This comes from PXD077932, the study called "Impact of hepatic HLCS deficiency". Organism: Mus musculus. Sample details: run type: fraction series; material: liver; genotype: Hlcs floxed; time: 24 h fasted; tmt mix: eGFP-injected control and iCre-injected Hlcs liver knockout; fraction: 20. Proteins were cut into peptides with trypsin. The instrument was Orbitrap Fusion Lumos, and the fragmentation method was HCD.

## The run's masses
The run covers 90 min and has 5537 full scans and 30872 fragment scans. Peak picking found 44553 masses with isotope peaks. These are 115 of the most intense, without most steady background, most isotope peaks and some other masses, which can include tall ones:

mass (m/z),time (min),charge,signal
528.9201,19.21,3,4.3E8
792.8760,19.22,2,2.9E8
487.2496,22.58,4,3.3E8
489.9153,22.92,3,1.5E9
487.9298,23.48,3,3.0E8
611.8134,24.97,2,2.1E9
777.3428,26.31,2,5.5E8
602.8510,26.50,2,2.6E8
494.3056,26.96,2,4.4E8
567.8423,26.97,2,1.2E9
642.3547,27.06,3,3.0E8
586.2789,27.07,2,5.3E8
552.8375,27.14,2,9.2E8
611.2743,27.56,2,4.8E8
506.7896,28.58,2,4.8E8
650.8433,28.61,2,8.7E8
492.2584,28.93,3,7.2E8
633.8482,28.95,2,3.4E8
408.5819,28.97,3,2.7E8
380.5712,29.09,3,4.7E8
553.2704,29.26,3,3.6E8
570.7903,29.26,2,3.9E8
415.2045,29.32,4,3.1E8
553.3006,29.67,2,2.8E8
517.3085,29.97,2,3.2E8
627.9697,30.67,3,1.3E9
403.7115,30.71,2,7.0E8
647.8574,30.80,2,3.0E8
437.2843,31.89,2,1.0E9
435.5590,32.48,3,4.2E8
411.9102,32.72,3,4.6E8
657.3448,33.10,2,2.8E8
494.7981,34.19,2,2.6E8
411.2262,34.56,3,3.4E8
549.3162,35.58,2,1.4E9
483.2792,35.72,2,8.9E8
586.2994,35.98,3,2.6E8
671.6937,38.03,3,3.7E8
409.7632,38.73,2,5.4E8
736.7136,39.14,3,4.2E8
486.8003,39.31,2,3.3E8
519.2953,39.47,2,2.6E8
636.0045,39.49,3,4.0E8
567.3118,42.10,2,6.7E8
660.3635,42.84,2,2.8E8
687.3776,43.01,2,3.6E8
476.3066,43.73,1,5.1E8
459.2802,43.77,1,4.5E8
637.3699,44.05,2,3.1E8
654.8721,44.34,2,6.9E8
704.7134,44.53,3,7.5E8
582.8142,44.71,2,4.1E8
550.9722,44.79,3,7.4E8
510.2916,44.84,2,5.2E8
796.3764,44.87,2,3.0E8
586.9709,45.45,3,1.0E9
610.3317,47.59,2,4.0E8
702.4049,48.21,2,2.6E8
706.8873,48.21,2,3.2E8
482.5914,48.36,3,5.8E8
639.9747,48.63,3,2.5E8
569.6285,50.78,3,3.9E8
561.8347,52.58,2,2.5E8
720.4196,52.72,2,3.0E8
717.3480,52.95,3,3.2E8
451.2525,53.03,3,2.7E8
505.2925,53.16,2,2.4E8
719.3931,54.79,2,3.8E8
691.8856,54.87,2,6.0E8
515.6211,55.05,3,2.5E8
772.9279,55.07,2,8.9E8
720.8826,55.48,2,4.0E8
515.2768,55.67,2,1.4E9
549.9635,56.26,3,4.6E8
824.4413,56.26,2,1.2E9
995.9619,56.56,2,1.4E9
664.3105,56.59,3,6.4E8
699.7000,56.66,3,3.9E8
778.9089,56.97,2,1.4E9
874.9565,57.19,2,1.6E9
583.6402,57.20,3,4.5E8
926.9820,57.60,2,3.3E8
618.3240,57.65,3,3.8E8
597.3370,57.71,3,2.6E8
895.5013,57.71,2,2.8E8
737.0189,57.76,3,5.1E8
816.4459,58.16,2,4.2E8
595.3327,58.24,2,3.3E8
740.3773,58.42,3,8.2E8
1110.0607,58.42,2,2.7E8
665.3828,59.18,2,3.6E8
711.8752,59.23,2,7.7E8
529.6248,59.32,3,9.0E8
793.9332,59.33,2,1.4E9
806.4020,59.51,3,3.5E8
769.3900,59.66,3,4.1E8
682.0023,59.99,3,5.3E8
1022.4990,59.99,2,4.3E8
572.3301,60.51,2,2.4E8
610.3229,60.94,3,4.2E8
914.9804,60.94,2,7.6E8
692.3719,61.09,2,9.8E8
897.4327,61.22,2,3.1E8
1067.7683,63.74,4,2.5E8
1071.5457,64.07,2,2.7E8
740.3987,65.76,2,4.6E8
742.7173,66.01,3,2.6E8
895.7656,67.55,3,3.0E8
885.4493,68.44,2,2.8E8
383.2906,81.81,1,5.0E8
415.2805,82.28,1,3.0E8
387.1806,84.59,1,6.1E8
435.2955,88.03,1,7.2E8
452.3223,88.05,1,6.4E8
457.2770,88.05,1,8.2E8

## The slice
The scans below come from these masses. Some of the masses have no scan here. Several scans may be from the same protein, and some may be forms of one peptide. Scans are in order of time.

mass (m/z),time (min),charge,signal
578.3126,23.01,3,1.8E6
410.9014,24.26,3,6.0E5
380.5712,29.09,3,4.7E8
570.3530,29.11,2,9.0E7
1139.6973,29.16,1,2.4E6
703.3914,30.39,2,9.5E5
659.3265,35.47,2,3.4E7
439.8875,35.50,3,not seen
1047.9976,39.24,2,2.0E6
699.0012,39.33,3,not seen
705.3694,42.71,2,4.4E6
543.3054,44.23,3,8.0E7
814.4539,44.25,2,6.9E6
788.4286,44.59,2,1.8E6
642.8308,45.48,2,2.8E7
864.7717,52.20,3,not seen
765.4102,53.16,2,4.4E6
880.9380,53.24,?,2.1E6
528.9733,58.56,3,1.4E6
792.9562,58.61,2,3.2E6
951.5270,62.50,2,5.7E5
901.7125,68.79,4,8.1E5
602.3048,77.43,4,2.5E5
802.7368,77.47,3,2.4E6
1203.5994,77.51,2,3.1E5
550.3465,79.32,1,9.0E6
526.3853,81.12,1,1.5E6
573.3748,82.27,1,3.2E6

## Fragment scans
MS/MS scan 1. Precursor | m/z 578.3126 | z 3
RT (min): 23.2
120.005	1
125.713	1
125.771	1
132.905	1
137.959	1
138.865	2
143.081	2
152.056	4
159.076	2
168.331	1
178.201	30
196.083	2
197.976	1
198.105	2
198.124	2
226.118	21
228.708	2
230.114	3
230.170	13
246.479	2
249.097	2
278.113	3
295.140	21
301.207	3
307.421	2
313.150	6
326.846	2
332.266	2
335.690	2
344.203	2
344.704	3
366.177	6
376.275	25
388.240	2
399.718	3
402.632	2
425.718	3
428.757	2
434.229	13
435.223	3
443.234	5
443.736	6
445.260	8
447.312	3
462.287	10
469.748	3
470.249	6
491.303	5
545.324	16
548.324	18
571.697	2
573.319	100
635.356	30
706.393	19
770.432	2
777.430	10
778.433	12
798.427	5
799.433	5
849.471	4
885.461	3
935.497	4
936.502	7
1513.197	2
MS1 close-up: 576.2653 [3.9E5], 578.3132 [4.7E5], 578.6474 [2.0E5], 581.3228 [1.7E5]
Peptide: (+229.16)-ASGQPQSAAASGDK(+229.16), probability 0.99
Protein: ADP-ribosylation factor GTPase-activating protein 1 (Arfgap1, Q9EPJ9)
Matched peaks:
376.275 y1
491.303 y2
548.324 y3
635.356 y4
706.393 y5
777.430 y6
935.497 y8
301.207 b1
388.240 b2
445.260 b3
573.319 b4
798.427 b6
885.461 b7
545.324 a4
770.432 a6
143.081 internal AA
159.076 internal SA
198.124 internal QP-CO
226.118 internal QP
230.114 internal SAA
295.140 internal PQS-H2O
313.150 internal PQS
230.170 whole tag
799.433 b6 M+1

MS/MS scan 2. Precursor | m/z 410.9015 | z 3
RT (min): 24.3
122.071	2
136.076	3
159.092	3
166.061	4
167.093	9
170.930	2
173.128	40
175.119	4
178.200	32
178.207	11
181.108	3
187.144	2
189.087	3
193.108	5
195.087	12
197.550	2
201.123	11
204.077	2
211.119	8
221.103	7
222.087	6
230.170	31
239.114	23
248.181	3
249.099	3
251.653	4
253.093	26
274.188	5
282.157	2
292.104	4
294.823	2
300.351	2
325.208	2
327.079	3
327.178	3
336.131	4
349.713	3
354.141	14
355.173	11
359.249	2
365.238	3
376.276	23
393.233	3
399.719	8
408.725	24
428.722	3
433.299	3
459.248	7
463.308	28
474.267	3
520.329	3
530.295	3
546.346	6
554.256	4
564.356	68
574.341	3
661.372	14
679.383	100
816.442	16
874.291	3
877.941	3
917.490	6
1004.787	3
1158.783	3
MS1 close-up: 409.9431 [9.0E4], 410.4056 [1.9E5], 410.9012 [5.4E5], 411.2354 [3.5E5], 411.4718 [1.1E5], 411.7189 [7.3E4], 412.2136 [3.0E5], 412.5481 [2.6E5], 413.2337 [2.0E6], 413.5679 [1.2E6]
Peptide: unknown

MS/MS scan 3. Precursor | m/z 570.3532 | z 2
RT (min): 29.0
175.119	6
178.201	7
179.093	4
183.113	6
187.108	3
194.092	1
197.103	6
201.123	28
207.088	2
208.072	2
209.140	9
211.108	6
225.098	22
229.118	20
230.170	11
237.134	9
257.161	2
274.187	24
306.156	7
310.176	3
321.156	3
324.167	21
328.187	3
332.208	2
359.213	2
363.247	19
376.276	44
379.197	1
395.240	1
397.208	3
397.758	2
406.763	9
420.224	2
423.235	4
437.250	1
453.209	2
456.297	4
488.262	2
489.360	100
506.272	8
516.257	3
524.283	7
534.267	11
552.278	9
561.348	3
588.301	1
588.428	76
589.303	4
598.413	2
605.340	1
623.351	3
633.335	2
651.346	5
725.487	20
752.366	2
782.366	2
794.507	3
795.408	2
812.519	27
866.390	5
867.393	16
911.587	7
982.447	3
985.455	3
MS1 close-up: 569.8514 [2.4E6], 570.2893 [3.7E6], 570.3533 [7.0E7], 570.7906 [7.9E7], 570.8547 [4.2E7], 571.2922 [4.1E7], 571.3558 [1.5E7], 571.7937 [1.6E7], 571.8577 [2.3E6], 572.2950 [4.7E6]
Peptide: EVVSHVIK(+229.16), probability 0.99
Protein: 4-hydroxyphenylpyruvate dioxygenase (Hpd, P49429)
Matched peaks:
376.276 y1
489.360 y2
588.428 y3
725.487 y4
363.247 y4²⁺
812.519 y5
406.763 y5²⁺
911.587 y6
456.297 y6²⁺
229.118 b2
328.187 b3
552.278 b5
651.346 b6
794.507 y5-H2O
397.758 y5-H2O²⁺
211.108 b2-H2O
310.176 b3-H2O
397.208 b4-H2O
534.267 b5-H2O
633.335 b6-H2O
201.123 a2
524.283 a5
623.351 a6
561.348 precursor-H2O²⁺
187.108 internal VS
197.103 internal SH-CO
207.088 internal SH-H2O
209.140 internal HV-CO
225.098 internal SH
237.134 internal HV
306.156 internal VSH-H2O
324.167 internal VSH
423.235 internal VVSH
437.250 internal SHVI
230.170 whole tag

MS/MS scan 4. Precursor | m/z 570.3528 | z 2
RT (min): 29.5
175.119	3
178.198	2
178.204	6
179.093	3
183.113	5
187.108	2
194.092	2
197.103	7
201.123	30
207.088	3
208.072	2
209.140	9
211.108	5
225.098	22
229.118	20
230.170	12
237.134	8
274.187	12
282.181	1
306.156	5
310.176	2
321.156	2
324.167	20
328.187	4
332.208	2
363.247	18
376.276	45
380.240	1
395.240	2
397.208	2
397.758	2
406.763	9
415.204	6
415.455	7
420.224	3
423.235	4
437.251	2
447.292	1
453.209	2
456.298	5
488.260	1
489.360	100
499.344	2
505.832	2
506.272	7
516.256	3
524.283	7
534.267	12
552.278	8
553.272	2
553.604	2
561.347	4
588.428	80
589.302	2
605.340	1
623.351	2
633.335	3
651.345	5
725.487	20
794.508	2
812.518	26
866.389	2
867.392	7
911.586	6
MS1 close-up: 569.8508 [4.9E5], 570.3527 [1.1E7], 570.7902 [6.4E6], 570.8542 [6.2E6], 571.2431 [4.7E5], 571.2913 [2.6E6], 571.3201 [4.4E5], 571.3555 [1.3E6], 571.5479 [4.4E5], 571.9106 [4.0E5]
Same precursor as scan 3 and at about the same time. Shared peaks include that scan's y2, y3, y4, y4²⁺, y5, y5²⁺, y6 and y6²⁺.
Peptide: EVVSHVIK(+229.16), probability 0.99
Protein: 4-hydroxyphenylpyruvate dioxygenase (Hpd, P49429)
Matched peaks:
376.276 y1
489.360 y2
588.428 y3
725.487 y4
363.247 y4²⁺
812.518 y5
406.763 y5²⁺
911.586 y6
456.298 y6²⁺
505.832 y7²⁺
229.118 b2
328.187 b3
552.278 b5
651.345 b6
794.508 y5-H2O
397.758 y5-H2O²⁺
447.292 y6-H2O²⁺
211.108 b2-H2O
310.176 b3-H2O
397.208 b4-H2O
534.267 b5-H2O
633.335 b6-H2O
201.123 a2
524.283 a5
623.351 a6
561.347 precursor-H2O²⁺
187.108 internal VS
197.103 internal SH-CO
207.088 internal SH-H2O
209.140 internal HV-CO
225.098 internal SH
237.134 internal HV
306.156 internal VSH-H2O
324.167 internal VSH
423.235 internal VVSH
437.251 internal SHVI
230.170 whole tag

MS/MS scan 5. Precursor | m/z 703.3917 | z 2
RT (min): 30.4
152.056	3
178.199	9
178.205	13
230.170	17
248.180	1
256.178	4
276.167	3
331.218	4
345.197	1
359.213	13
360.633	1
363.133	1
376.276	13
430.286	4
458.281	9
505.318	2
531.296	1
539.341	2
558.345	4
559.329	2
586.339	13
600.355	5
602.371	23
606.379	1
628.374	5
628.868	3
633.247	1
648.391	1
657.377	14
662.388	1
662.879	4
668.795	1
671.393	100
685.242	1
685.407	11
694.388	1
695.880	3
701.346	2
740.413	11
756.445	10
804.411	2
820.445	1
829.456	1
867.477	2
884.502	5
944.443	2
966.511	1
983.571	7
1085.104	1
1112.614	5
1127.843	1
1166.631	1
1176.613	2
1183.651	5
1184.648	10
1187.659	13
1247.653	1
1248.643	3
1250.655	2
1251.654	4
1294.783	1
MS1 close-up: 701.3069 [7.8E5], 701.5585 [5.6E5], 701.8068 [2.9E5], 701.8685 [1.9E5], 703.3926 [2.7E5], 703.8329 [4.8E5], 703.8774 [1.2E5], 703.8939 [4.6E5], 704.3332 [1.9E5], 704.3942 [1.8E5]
Peptide: (+229.16)-EVQAM(+15.99)PEK(+229.16), probability 0.99
Protein: Intermembrane lipid transfer protein VPS13C (Vps13c, Q8BX70)
Matched peaks:
376.276 y1
505.318 y2
602.371 y3
820.445 y5
359.213 b1
458.281 b2
586.339 b3
657.377 b4
804.411 b5
685.407 y4-CH4SO
756.445 y5-CH4SO
884.502 y6-CH4SO
983.571 y7-CH4SO
740.413 b5-CH4SO
966.511 b7-CH4SO
331.218 a1
430.286 a2
558.345 a3
671.393 precursor-CH4SO²⁺
694.388 precursor-H2O²⁺
230.170 whole tag

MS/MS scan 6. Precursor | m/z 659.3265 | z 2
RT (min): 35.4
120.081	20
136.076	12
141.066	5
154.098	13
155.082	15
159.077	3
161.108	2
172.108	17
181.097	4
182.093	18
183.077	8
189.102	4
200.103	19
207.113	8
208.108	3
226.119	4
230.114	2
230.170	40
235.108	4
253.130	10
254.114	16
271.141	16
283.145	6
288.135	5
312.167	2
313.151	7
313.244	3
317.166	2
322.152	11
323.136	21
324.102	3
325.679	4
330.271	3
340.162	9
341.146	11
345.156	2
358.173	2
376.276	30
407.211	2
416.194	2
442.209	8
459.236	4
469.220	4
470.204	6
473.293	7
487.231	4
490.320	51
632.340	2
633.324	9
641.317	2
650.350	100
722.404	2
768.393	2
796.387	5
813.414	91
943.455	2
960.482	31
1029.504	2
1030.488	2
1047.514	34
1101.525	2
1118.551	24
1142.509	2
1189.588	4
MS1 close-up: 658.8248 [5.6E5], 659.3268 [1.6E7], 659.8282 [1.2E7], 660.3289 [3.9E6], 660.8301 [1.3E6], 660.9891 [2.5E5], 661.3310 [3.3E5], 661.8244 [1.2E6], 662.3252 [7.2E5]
Peptide: QAASFYC(+57.02)NK(+229.16), probability 0.99
Protein: 4-hydroxyphenylpyruvate dioxygenase (Hpd, P49429)
Matched peaks:
376.276 y1
490.320 y2
650.350 y3
813.414 y4
407.211 y4²⁺
960.482 y5
1047.514 y6
1118.551 y7
1189.588 y8
200.103 b2
271.141 b3
358.173 b4
473.293 y2-NH3
632.340 y3-H2O
633.324 y3-NH3
796.387 y4-NH3
943.455 y5-NH3
1029.504 y6-H2O
1030.488 y6-NH3
1101.525 y7-NH3
182.093 b2-H2O
183.077 b2-NH3
253.130 b3-H2O
254.114 b3-NH3
340.162 b4-H2O
341.146 b4-NH3
487.231 b5-H2O
172.108 a2
141.066 internal AS-H2O
159.077 internal AS
207.113 internal SF-CO
230.114 internal AAS
235.108 internal SF
324.102 internal YC(+57.02)
120.081 F immonium
136.076 Y immonium
230.170 whole tag

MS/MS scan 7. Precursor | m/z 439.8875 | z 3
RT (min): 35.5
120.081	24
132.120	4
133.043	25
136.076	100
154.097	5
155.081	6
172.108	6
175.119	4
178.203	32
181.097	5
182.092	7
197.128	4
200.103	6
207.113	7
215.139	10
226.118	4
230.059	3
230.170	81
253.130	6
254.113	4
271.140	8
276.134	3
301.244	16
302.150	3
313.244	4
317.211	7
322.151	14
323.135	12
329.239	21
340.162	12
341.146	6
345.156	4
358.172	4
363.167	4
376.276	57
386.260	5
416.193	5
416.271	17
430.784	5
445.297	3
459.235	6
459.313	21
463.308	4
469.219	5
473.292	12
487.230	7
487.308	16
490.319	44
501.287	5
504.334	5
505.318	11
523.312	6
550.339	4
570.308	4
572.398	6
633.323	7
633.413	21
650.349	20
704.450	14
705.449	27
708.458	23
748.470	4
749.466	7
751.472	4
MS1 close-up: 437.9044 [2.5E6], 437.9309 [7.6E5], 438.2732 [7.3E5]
Same neutral mass as scan 6, at another charge and at about the same time. Shared peaks include scan 6's b2, b3, b4, y1, y2 and y3.
Peptide: QAASFYC(+57.02)NK(+229.16), probability 0.99
Protein: 4-hydroxyphenylpyruvate dioxygenase (Hpd, P49429)
Matched peaks:
376.276 y1
490.319 y2
650.349 y3
200.103 b2
271.140 b3
358.172 b4
473.292 y2-NH3
633.323 y3-NH3
182.092 b2-H2O
253.130 b3-H2O
254.113 b3-NH3
340.162 b4-H2O
341.146 b4-NH3
487.230 b5-H2O
172.108 a2
120.081 F immonium
133.043 C(cam) immonium
136.076 Y immonium
230.170 whole tag

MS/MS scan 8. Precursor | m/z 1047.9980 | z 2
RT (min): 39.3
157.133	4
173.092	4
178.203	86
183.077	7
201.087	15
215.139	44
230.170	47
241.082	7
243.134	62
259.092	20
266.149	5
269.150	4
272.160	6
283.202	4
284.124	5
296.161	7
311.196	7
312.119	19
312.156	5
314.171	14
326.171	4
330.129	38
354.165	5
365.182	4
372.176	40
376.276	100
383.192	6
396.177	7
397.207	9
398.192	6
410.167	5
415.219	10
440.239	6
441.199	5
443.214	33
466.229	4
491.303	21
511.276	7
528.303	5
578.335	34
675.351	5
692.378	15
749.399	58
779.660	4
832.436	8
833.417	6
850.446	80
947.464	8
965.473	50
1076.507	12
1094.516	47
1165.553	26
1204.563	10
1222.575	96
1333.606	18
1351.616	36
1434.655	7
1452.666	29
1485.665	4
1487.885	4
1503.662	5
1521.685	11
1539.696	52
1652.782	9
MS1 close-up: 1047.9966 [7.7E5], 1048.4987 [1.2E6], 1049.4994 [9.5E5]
Peptide: LEEALSTEGAEDTGNSDK(+229.16), probability 0.99
Protein: Protein phosphatase 1G (Ppm1g, Q61074)
Matched peaks:
376.276 y1
491.303 y2
578.335 y3
692.378 y4
749.399 y5
850.446 y6
965.473 y7
1094.516 y8
1165.553 y9
1222.575 y10
1351.616 y11
1452.666 y12
1539.696 y13
1652.782 y14
243.134 b2
372.176 b3
443.214 b4
675.351 y4-NH3
832.436 y6-H2O
833.417 y6-NH3
947.464 y7-H2O
1076.507 y8-H2O
1204.563 y10-H2O
1333.606 y11-H2O
1434.655 y12-H2O
1521.685 y13-H2O
354.165 b3-H2O
215.139 a2
415.219 a4
173.092 internal EA-CO
183.077 internal EA-H2O
201.087 internal EA
241.082 internal EE-H2O
259.092 internal EE
272.160 internal ALS
296.161 internal EAL-H2O
312.119 internal EEA-H2O
314.171 internal EAL
330.129 internal EEA
230.170 whole tag

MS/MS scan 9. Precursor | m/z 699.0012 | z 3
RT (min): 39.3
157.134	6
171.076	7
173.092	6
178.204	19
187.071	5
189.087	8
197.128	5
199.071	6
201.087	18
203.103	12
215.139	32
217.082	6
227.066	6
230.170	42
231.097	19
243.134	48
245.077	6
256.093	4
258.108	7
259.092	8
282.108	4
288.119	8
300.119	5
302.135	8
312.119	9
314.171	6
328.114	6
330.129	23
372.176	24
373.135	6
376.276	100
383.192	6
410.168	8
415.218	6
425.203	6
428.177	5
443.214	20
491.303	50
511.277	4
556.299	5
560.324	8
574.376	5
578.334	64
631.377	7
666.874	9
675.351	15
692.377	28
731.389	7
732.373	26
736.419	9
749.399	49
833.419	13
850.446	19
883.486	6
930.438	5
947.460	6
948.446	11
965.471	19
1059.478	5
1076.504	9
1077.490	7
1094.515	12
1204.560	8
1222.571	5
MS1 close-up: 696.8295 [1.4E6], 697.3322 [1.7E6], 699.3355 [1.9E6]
Same neutral mass as scan 8, in a different charge state and at about the same time. Recurring here: that scan's y2, y3, y4, y5, y6, y7, y8 and y10.
Peptide: LEEALSTEGAEDTGNSDK(+229.16), probability 0.99
Protein: Protein phosphatase 1G (Ppm1g, Q61074)
Matched peaks:
376.276 y1
491.303 y2
578.334 y3
692.377 y4
749.399 y5
850.446 y6
965.471 y7
1094.515 y8
1222.571 y10
243.134 b2
372.176 b3
443.214 b4
556.299 b5
930.438 b9
560.324 y3-H2O
675.351 y4-NH3
731.389 y5-H2O
732.373 y5-NH3
833.419 y6-NH3
947.460 y7-H2O
948.446 y7-NH3
1076.504 y8-H2O
1077.490 y8-NH3
1204.560 y10-H2O
425.203 b4-H2O
215.139 a2
415.218 a4
171.076 internal ST-H2O
173.092 internal EA-CO
187.071 internal EG
189.087 internal ST
199.071 internal DT-H2O
201.087 internal EA
203.103 internal TE-CO
217.082 internal DT
227.066 internal ED-H2O
231.097 internal TE
245.077 internal ED
258.108 internal EGA
259.092 internal EE
288.119 internal TEG
312.119 internal EEA-H2O
314.171 internal EAL
330.129 internal EEA
373.135 internal GAED
230.170 whole tag

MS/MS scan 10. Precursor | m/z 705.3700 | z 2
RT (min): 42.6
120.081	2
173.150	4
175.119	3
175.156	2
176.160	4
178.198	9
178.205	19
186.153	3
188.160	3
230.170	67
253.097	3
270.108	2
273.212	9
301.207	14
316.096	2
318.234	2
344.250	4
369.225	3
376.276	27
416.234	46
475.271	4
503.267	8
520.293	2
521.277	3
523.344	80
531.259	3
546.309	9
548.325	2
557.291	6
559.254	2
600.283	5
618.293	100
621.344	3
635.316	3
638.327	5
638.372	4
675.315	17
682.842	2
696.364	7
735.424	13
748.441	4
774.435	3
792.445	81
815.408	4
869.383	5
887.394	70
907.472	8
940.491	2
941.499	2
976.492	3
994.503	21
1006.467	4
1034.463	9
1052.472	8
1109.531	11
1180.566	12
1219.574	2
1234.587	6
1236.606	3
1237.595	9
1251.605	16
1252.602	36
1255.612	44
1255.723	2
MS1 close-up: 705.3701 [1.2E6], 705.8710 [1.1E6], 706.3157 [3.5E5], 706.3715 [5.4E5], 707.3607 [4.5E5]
Peptide: (+229.16)-ADSDGPDFK(+229.16), probability 0.99
Protein: Intermembrane lipid transfer protein VPS13C (Vps13c, Q8BX70)
Matched peaks:
376.276 y1
523.344 y2
638.372 y3
735.424 y4
792.445 y5
907.472 y6
994.503 y7
1109.531 y8
301.207 b1
416.234 b2
503.267 b3
618.293 b4
675.315 b5
887.394 b7
1034.463 b8
621.344 y3-NH3
774.435 y5-H2O
976.492 y7-H2O
600.283 b4-H2O
869.383 b7-H2O
273.212 a1
475.271 a3
1006.467 a8
696.364 precursor-H2O²⁺
270.108 internal DGP
120.081 F immonium
230.170 whole tag

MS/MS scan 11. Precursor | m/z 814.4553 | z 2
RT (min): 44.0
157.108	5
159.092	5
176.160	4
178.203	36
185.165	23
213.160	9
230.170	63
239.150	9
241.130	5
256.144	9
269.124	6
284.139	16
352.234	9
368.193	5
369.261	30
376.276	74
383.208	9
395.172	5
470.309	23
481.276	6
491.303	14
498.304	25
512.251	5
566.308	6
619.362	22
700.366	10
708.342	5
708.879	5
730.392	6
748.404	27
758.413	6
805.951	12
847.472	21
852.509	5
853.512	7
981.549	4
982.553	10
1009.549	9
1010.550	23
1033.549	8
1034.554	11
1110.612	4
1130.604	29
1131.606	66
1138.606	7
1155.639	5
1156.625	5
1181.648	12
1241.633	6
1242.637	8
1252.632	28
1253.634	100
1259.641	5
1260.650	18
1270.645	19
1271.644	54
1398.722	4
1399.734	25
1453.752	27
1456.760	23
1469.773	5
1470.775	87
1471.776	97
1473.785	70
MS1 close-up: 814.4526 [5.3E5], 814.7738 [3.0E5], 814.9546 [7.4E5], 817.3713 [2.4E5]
Peptide: IVREPWVEQDK(+229.16), probability 0.99
Protein: 4-hydroxyphenylpyruvate dioxygenase (Hpd, P49429)
Matched peaks:
376.276 y1
491.303 y2
619.362 y3
748.404 y4
847.472 y5
1033.549 y6
1130.604 y7
1259.641 y8
213.160 b2
369.261 b3
498.304 b4
1009.549 b8
1252.632 b10
730.392 y4-H2O
1241.633 y8-H2O
1398.722 y9-NH3
352.234 b3-NH3
481.276 b4-NH3
185.165 a2
470.309 a4
981.549 a8
383.208 internal PWV
512.251 internal EPWV
159.092 W immonium
230.170 whole tag
1242.637 y8-H2O M+1

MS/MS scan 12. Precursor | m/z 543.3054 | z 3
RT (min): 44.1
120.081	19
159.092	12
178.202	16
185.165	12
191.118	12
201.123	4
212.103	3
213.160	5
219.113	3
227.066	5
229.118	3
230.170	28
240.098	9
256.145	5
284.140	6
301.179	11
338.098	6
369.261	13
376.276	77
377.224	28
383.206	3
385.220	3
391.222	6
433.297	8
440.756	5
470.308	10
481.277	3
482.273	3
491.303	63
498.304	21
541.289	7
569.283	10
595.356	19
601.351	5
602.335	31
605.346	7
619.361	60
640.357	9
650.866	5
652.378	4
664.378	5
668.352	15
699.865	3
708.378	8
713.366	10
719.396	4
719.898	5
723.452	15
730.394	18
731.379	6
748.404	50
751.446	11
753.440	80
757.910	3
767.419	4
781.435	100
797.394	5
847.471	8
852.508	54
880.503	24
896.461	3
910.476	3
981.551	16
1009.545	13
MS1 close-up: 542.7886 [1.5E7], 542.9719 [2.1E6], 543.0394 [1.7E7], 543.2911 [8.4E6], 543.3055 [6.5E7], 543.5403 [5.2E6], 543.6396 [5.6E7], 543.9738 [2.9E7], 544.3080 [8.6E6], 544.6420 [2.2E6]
Same neutral mass as scan 11, at another charge and at about the same time. The peaks in common include scan 11's b3, b4, b8, y1, y2, y3, y4 and y5.
Peptide: IVREPWVEQDK(+229.16), probability 0.99
Protein: 4-hydroxyphenylpyruvate dioxygenase (Hpd, P49429)
Matched peaks:
376.276 y1
491.303 y2
619.361 y3
748.404 y4
847.471 y5
708.378 y9²⁺
757.910 y10²⁺
213.160 b2
369.261 b3
498.304 b4
595.356 b5
781.435 b6
391.222 b6²⁺
880.503 b7
440.756 b7²⁺
1009.545 b8
601.351 y3-H2O
602.335 y3-NH3
301.179 y3-H2O²⁺
730.394 y4-H2O
731.379 y4-NH3
699.865 y9-NH3²⁺
481.277 b4-NH3
185.165 a2
470.308 a4
753.440 a6
852.508 a7
981.551 a8
201.123 internal VE-CO
229.118 internal VE
256.145 internal PW-CO
284.140 internal PW
383.206 internal REP
385.220 internal VRE
482.273 internal VREP
569.283 internal REPW
159.092 W immonium
230.170 whole tag

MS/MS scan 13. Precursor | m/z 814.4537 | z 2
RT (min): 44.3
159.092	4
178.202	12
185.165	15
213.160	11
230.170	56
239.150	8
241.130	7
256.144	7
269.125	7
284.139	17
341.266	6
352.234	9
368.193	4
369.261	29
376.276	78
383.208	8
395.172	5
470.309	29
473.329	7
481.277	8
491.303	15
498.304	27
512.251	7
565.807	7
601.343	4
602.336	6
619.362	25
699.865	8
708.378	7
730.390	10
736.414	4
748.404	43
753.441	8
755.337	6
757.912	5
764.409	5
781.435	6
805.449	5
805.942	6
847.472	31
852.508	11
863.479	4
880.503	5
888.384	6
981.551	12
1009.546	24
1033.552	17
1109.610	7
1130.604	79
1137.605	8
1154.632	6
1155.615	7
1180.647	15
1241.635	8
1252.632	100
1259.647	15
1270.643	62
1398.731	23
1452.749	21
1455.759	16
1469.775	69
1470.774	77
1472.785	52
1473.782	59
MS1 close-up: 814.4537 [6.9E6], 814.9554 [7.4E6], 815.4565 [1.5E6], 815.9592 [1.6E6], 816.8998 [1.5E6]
Same neutral mass as scan 12, at another charge and at about the same time. Shared peaks include scan 12's b8, y1, y2, y3, y4, y5, y9²⁺ and y10²⁺.
Peptide: IVREPWVEQDK(+229.16), probability 0.99
Protein: 4-hydroxyphenylpyruvate dioxygenase (Hpd, P49429)
Matched peaks:
376.276 y1
491.303 y2
619.362 y3
748.404 y4
847.472 y5
1033.552 y6
1130.604 y7
565.807 y7²⁺
1259.647 y8
708.378 y9²⁺
757.912 y10²⁺
213.160 b2
369.261 b3
498.304 b4
781.435 b6
880.503 b7
1009.546 b8
1137.605 b9
1252.632 b10
602.336 y3-NH3
730.390 y4-H2O
1241.635 y8-H2O
1398.731 y9-NH3
699.865 y9-NH3²⁺
352.234 b3-NH3
481.277 b4-NH3
764.409 b6-NH3
863.479 b7-NH3
185.165 a2
341.266 a3
470.309 a4
753.441 a6
852.508 a7
981.551 a8
1109.610 a9
805.449 precursor-H2O²⁺
805.942 precursor-NH3²⁺
256.144 internal PW-CO
284.139 internal PW
383.208 internal PWV
512.251 internal EPWV
755.337 internal PWVEQD
159.092 W immonium
230.170 whole tag

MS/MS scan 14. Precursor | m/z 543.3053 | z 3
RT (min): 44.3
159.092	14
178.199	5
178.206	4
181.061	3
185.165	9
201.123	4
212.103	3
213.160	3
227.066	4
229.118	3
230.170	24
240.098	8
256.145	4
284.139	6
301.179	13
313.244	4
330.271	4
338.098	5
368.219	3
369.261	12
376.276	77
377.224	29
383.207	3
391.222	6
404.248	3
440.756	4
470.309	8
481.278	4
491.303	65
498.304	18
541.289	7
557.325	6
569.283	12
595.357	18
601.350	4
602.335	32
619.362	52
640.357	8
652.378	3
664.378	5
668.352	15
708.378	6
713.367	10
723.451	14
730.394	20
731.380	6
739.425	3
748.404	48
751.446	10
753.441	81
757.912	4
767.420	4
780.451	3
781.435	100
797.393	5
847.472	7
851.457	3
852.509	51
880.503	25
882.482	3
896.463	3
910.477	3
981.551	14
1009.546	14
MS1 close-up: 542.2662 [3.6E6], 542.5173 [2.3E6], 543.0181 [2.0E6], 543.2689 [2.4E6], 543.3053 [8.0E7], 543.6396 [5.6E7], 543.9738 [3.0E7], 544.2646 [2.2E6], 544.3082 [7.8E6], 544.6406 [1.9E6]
Same precursor as scan 12 and at about the same time. Recurring here: scan 12's b8, y1, y2, y3, y4, y5, y9²⁺ and y10²⁺.
Peptide: IVREPWVEQDK(+229.16), probability 0.99
Protein: 4-hydroxyphenylpyruvate dioxygenase (Hpd, P49429)
Matched peaks:
376.276 y1
491.303 y2
619.362 y3
748.404 y4
847.472 y5
708.378 y9²⁺
757.912 y10²⁺
213.160 b2
369.261 b3
498.304 b4
595.357 b5
781.435 b6
391.222 b6²⁺
880.503 b7
440.756 b7²⁺
1009.546 b8
601.350 y3-H2O
602.335 y3-NH3
301.179 y3-H2O²⁺
730.394 y4-H2O
731.380 y4-NH3
481.278 b4-NH3
185.165 a2
470.309 a4
753.441 a6
852.509 a7
981.551 a8
201.123 internal VE-CO
229.118 internal VE
256.145 internal PW-CO
284.139 internal PW
383.207 internal REP
569.283 internal REPW
159.092 W immonium
230.170 whole tag

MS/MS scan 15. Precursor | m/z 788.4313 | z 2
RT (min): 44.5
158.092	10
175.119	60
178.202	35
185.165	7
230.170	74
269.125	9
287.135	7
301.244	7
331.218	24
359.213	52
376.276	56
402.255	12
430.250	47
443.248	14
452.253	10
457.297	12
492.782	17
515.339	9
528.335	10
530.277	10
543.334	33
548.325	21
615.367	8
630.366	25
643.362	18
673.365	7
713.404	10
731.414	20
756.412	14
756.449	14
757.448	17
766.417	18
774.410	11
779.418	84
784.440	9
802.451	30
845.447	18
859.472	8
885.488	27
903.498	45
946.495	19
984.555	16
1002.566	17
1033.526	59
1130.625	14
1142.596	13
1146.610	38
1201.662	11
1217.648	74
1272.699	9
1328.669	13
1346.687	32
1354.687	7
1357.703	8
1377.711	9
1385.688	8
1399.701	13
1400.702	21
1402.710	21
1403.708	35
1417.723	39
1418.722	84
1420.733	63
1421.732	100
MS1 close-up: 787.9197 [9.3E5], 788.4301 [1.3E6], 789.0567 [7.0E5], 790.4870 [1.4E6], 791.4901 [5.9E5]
Peptide: (+229.16)-EALSTATVQAAER, probability 0.99
Protein: Intermembrane lipid transfer protein VPS13C (Vps13c, Q8BX70)
Matched peaks:
175.119 y1
673.365 y6
774.410 y7
845.447 y8
946.495 y9
1033.526 y10
1146.610 y11
1217.648 y12
359.213 b1
430.250 b2
543.334 b3
630.366 b4
731.414 b5
802.451 b6
903.498 b7
1002.566 b8
1130.625 b9
1201.662 b10
1272.699 b11
158.092 y1-NH3
287.135 y2-NH3
713.404 b5-H2O
784.440 b6-H2O
885.488 b7-H2O
984.555 b8-H2O
331.218 a1
402.255 a2
515.339 a3
779.418 precursor-H2O²⁺
230.170 whole tag

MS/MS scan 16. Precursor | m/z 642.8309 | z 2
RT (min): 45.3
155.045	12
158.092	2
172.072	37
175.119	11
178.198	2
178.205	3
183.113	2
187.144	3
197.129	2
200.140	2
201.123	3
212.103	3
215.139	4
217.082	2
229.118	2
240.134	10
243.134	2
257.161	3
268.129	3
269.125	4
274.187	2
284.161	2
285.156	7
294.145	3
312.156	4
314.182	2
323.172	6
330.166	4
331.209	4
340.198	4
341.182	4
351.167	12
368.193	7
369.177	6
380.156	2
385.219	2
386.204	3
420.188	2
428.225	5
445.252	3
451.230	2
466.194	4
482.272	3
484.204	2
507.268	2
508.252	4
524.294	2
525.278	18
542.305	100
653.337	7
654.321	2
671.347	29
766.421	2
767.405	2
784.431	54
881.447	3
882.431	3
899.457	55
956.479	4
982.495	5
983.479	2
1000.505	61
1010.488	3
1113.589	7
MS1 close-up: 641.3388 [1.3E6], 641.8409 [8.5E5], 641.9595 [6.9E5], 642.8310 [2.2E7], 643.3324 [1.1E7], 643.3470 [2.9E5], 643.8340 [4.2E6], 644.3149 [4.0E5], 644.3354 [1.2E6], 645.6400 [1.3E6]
Peptide: GNLTDLEPNGVR, probability 0.99
Protein: 4-hydroxyphenylpyruvate dioxygenase (Hpd, P49429)
Matched peaks:
175.119 y1
274.187 y2
331.209 y3
445.252 y4
542.305 y5
671.347 y6
784.431 y7
899.457 y8
1000.505 y9
1113.589 y10
172.072 b2
285.156 b3
386.204 b4
158.092 y1-NH3
314.182 y3-NH3
428.225 y4-NH3
525.278 y5-NH3
653.337 y6-H2O
654.321 y6-NH3
766.421 y7-H2O
767.405 y7-NH3
881.447 y8-H2O
882.431 y8-NH3
982.495 y9-H2O
983.479 y9-NH3
155.045 b2-NH3
268.129 b3-NH3
368.193 b4-H2O
369.177 b4-NH3
484.204 b5-NH3
257.161 a3
187.144 internal LT-CO
197.129 internal LT-H2O
201.123 internal DL-CO
212.103 internal PN
215.139 internal LT
217.082 internal TD
229.118 internal DL
243.134 internal LE
269.125 internal PNG
312.156 internal LTD-H2O
330.166 internal LTD

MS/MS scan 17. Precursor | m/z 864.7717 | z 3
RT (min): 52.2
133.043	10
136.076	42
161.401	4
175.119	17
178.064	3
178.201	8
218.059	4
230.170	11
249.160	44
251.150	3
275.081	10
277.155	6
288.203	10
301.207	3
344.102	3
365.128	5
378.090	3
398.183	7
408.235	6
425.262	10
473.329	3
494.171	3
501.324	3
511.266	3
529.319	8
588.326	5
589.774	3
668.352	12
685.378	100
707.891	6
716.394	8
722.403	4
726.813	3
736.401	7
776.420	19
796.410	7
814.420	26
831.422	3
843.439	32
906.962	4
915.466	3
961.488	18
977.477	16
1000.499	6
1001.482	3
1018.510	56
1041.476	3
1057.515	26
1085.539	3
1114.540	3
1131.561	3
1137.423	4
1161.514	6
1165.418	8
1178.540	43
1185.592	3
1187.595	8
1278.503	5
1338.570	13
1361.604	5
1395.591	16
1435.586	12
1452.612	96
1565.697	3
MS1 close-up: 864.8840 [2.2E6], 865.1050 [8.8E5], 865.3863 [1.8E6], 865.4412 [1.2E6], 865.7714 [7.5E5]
Peptide: (+229.16)-ALDM(+15.99)SYDHK(+229.16)PEDEVELAR, probability 0.99
Protein: Protein phosphatase 1G (Ppm1g, Q61074)
Matched peaks:
175.119 y1
716.394 y6
831.422 y7
1057.515 y9
707.891 y10²⁺
776.420 y11²⁺
915.466 y13²⁺
301.207 b1
529.319 b3
1041.476 b7
1178.540 b8
589.774 b8²⁺
977.477 b7-CH4SO
1114.540 b8-CH4SO
501.324 a3
843.439 precursor-CH4SO³⁺
136.076 Y immonium
230.170 whole tag

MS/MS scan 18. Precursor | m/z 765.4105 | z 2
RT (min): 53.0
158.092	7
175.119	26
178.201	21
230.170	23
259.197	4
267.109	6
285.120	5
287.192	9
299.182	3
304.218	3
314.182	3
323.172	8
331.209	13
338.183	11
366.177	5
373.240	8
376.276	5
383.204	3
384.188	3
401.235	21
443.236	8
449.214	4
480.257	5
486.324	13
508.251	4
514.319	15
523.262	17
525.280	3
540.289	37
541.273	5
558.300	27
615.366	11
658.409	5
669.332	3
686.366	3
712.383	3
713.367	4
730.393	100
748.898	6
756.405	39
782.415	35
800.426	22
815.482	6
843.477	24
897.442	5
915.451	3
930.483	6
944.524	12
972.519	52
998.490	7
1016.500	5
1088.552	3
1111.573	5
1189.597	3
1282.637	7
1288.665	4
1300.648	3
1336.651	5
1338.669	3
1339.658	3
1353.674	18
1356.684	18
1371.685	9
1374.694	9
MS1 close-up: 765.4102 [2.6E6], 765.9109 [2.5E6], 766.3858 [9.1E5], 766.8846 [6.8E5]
Peptide: (+229.16)-GNLTDLEP(+15.99)NGVR, probability 0.70 / something unlisted, probability 0.30
Protein: 4-hydroxyphenylpyruvate dioxygenase (Hpd, P49429), if the peptide is right
Matched peaks:
175.119 y1
331.209 y3
558.300 y5
800.426 y7
915.451 y8
1016.500 y9
287.192 b1
401.235 b2
514.319 b3
615.366 b4
730.393 b5
843.477 b6
972.519 b7
158.092 y1-NH3
314.182 y3-NH3
541.273 y5-NH3
669.332 y6-H2O
782.415 y7-H2O
897.442 y8-H2O
998.490 y9-H2O
1111.573 y10-H2O
712.383 b5-H2O
713.367 b5-NH3
1338.669 b11-NH3
259.197 a1
373.240 a2
486.324 a3
815.482 a6
944.524 a7
756.405 precursor-H2O²⁺
285.120 internal P(+15.99)NG
384.188 internal P(+15.99)NGV
230.170 whole tag

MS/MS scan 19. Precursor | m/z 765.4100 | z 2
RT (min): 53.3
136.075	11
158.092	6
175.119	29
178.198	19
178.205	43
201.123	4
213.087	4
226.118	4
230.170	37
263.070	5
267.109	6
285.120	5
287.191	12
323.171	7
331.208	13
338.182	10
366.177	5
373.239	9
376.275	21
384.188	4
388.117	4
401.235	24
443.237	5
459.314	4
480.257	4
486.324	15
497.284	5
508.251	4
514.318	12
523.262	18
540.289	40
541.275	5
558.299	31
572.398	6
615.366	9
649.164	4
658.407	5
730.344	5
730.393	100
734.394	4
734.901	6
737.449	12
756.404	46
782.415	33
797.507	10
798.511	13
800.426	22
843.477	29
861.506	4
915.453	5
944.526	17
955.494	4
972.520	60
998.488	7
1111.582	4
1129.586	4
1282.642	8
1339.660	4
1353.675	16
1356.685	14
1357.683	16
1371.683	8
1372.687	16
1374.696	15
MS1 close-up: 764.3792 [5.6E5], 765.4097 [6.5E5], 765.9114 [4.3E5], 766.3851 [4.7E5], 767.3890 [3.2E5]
Peptide: (+229.16)-GNLTDLEP(+15.99)NGVR, probability 0.70 / something unlisted, probability 0.30
Protein: 4-hydroxyphenylpyruvate dioxygenase (Hpd, P49429), if the peptide is right
Matched peaks:
175.119 y1
331.208 y3
558.299 y5
800.426 y7
915.453 y8
1129.586 y10
287.191 b1
401.235 b2
514.318 b3
615.366 b4
730.393 b5
843.477 b6
972.520 b7
158.092 y1-NH3
541.275 y5-NH3
782.415 y7-H2O
998.488 y9-H2O
1111.582 y10-H2O
955.494 b7-NH3
373.239 a2
486.324 a3
944.526 a7
756.404 precursor-H2O²⁺
285.120 internal P(+15.99)NG
384.188 internal P(+15.99)NGV
230.170 whole tag

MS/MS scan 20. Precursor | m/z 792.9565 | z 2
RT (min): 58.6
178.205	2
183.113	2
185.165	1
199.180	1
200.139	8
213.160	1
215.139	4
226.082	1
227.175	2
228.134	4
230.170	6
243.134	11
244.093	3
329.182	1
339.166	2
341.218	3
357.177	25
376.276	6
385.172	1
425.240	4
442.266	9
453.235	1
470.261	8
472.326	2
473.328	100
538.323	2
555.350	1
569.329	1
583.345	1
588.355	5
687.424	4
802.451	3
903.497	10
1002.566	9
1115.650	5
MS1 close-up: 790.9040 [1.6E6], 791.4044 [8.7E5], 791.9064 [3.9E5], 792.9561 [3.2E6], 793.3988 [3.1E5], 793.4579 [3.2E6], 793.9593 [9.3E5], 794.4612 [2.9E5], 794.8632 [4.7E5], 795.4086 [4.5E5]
Peptide: LENIIVTDVDPK(+229.16), probability 0.99
Protein: Intermembrane lipid transfer protein VPS13C (Vps13c, Q8BX70)
Matched peaks:
376.276 y1
473.328 y2
588.355 y3
687.424 y4
802.451 y5
903.497 y6
1002.566 y7
1115.650 y8
243.134 b2
357.177 b3
470.261 b4
583.345 b5
339.166 b3-H2O
453.235 b4-NH3
215.139 a2
329.182 a3
442.266 a4
555.350 a5
185.165 internal IV-CO
199.180 internal II-CO
200.139 internal NI-CO
213.160 internal IV
226.082 internal EN-H2O
227.175 internal II
228.134 internal NI
244.093 internal EN
341.218 internal NII
230.170 whole tag

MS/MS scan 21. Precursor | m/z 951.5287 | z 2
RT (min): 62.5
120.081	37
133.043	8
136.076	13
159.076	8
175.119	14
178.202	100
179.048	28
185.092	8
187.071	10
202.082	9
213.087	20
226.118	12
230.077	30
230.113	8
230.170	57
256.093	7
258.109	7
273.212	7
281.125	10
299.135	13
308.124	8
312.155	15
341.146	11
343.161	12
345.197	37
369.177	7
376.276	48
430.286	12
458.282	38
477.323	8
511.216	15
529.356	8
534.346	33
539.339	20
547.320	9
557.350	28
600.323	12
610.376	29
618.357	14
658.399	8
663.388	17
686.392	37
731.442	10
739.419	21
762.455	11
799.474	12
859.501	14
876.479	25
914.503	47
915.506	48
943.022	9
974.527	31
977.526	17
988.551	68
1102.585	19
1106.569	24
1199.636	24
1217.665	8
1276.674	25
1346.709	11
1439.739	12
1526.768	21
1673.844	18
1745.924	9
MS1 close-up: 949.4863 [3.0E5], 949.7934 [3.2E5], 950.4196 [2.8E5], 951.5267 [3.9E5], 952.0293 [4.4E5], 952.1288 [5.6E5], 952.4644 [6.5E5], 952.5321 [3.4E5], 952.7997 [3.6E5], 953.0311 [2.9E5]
Peptide: (+229.16)-DLVELDPEVEGTK(+229.16), probability 0.99
Protein: Golgi phosphoprotein 3-like (Golph3l, Q8R088)
Matched peaks:
376.276 y1
477.323 y2
534.346 y3
663.388 y4
762.455 y5
988.551 y7
345.197 b1
458.282 b2
557.350 b3
686.392 b4
799.474 b5
914.503 b6
1526.768 b12
1199.636 y9-NH3
600.323 y9-NH3²⁺
539.339 b3-H2O
430.286 a2
529.356 a3
658.399 a4
943.022 precursor-NH3²⁺
230.170 whole tag
915.506 b6 M+1

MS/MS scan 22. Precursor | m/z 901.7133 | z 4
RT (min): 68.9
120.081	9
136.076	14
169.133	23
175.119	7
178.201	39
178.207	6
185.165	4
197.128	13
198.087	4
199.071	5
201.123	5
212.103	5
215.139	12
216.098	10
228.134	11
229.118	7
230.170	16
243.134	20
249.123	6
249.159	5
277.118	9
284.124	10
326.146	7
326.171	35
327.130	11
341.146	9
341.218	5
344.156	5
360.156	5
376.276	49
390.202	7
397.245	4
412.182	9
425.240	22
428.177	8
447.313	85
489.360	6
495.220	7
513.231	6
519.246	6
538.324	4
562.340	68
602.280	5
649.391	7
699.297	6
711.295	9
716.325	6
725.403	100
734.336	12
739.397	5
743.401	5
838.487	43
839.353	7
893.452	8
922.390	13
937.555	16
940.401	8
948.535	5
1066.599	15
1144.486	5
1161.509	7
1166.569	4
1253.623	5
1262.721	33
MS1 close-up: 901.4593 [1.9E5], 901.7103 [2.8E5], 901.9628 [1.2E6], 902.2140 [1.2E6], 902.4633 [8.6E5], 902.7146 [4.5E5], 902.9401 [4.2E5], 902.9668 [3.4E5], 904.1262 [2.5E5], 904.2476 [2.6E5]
Peptide: IEFETNPENSPADQTLIVQSQPVEVIYDAK(+229.16), probability 0.90
Protein: Intermembrane lipid transfer protein VPS13C (Vps13c, Q8BX70)
Matched peaks:
376.276 y1
447.313 y2
562.340 y3
725.403 y4
838.487 y5
937.555 y6
1066.599 y7
1262.721 y9
243.134 b2
390.202 b3
519.246 b4
734.336 b6
1161.509 b10
602.280 b5-H2O
716.325 b6-H2O
1144.486 b10-NH3
215.139 a2
169.133 internal PV-CO
197.128 internal PV
198.087 internal TN-H2O
201.123 internal VE-CO
212.103 internal NP
216.098 internal TN
228.134 internal VQ
229.118 internal VE
249.123 internal EF-CO
277.118 internal EF
284.124 internal PAD
326.146 internal QSQ-H2O
326.171 internal PVE
341.146 internal NPE
341.218 internal IVQ
344.156 internal QSQ
412.182 internal PADQ
425.240 internal PVEV
428.177 internal PENS
513.231 internal PADQT
538.324 internal PVEVI
120.081 F immonium
136.076 Y immonium
230.170 whole tag

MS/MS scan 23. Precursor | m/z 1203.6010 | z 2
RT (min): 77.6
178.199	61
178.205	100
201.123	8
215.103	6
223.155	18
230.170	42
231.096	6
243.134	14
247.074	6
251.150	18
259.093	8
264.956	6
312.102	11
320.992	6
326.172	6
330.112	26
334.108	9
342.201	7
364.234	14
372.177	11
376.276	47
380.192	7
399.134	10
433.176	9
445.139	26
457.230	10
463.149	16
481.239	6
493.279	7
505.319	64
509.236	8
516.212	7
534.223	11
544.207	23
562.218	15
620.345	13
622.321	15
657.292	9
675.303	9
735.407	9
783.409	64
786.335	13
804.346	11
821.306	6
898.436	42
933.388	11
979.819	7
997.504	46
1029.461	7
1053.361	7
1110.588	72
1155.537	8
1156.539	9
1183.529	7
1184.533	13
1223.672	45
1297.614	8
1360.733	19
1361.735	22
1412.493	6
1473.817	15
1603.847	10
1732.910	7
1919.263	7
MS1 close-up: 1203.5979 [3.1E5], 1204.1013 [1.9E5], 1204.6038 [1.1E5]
Peptide: ESMDVLEELHILVDYDEK(+229.16), probability 0.99
Protein: 4-hydroxyphenylpyruvate dioxygenase (Hpd, P49429)
Matched peaks:
376.276 y1
505.319 y2
620.345 y3
783.409 y4
898.436 y5
997.504 y6
1110.588 y7
1223.672 y8
1360.733 y9
1473.817 y10
463.149 b4
562.218 b5
675.303 b6
804.346 b7
933.388 b8
1183.529 b10
330.112 b3-H2O
445.139 b4-H2O
544.207 b5-H2O
657.292 b6-H2O
786.335 b7-H2O
534.223 a5
1155.537 a10
215.103 internal DV
223.155 internal LH-CO
231.096 internal EE-CO
243.134 internal LE
247.074 internal MD
251.150 internal LH
259.093 internal EE
334.108 internal SMD
342.201 internal VLE
364.234 internal LHI
372.177 internal LEE
380.192 internal ELH
433.176 internal SMDV
457.230 internal DVLE
493.279 internal ELHI
509.236 internal EELH
230.170 whole tag
1156.539 a10 M+1
1361.735 y9 M+1

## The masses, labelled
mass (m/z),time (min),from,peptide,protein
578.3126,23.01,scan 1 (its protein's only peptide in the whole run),(+229.16)-ASGQPQSAAASGDK(+229.16),Arfgap1 (rests on one peptide)
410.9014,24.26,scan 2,unknown,-
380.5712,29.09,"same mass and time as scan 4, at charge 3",EVVSHVIK(+229.16),Hpd
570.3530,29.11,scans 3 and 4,EVVSHVIK(+229.16),Hpd
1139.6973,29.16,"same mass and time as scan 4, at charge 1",EVVSHVIK(+229.16),Hpd
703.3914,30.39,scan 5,(+229.16)-EVQAM(+15.99)PEK(+229.16),Vps13c
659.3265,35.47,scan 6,QAASFYC(+57.02)NK(+229.16),Hpd
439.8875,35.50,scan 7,QAASFYC(+57.02)NK(+229.16),Hpd
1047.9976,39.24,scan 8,LEEALSTEGAEDTGNSDK(+229.16),Ppm1g
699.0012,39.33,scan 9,LEEALSTEGAEDTGNSDK(+229.16),Ppm1g
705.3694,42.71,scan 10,(+229.16)-ADSDGPDFK(+229.16),Vps13c
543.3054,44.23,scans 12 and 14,IVREPWVEQDK(+229.16),Hpd
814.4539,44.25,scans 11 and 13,IVREPWVEQDK(+229.16),Hpd
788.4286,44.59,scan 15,(+229.16)-EALSTATVQAAER,Vps13c
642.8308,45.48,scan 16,GNLTDLEPNGVR,Hpd
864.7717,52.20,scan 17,(+229.16)-ALDM(+15.99)SYDHK(+229.16)PEDEVELAR,Ppm1g
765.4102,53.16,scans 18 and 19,(+229.16)-GNLTDLEP(+15.99)NGVR (uncertain),"Hpd, if the peptide is right"
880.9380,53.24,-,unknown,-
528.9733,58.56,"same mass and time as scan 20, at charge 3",LENIIVTDVDPK(+229.16),Vps13c
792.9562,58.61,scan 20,LENIIVTDVDPK(+229.16),Vps13c
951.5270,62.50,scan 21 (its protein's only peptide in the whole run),(+229.16)-DLVELDPEVEGTK(+229.16),Golph3l (rests on one peptide)
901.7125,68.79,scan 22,IEFETNPENSPADQTLIVQSQPVEVIYDAK(+229.16),Vps13c
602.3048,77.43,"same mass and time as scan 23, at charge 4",ESMDVLEELHILVDYDEK(+229.16),Hpd
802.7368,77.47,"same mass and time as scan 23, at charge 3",ESMDVLEELHILVDYDEK(+229.16),Hpd
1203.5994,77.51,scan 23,ESMDVLEELHILVDYDEK(+229.16),Hpd
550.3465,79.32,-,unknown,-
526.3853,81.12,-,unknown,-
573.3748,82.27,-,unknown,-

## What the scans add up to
- Scans 3, 4, 6, 7, 11, 12, 13, 14, 16 and 23: 5 peptides of 4-hydroxyphenylpyruvate dioxygenase (Hpd, P49429). These scans cover residues 31-39, 56-63, 117-127, 312-329 and 379-390 of its 393 residues. Scans 18 and 19 may belong here too.
- Scans 5, 10, 15, 20 and 22: 5 peptides of Intermembrane lipid transfer protein VPS13C (Vps13c, Q8BX70). These scans cover residues 609-638, 1054-1061, 1127-1138, 1511-1519 and 1724-1736 of its 3748 residues.
- Scans 8, 9 and 17: 2 peptides of Protein phosphatase 1G (Ppm1g, Q61074). These scans cover residues 356-373 and 519-536 of its 542 residues.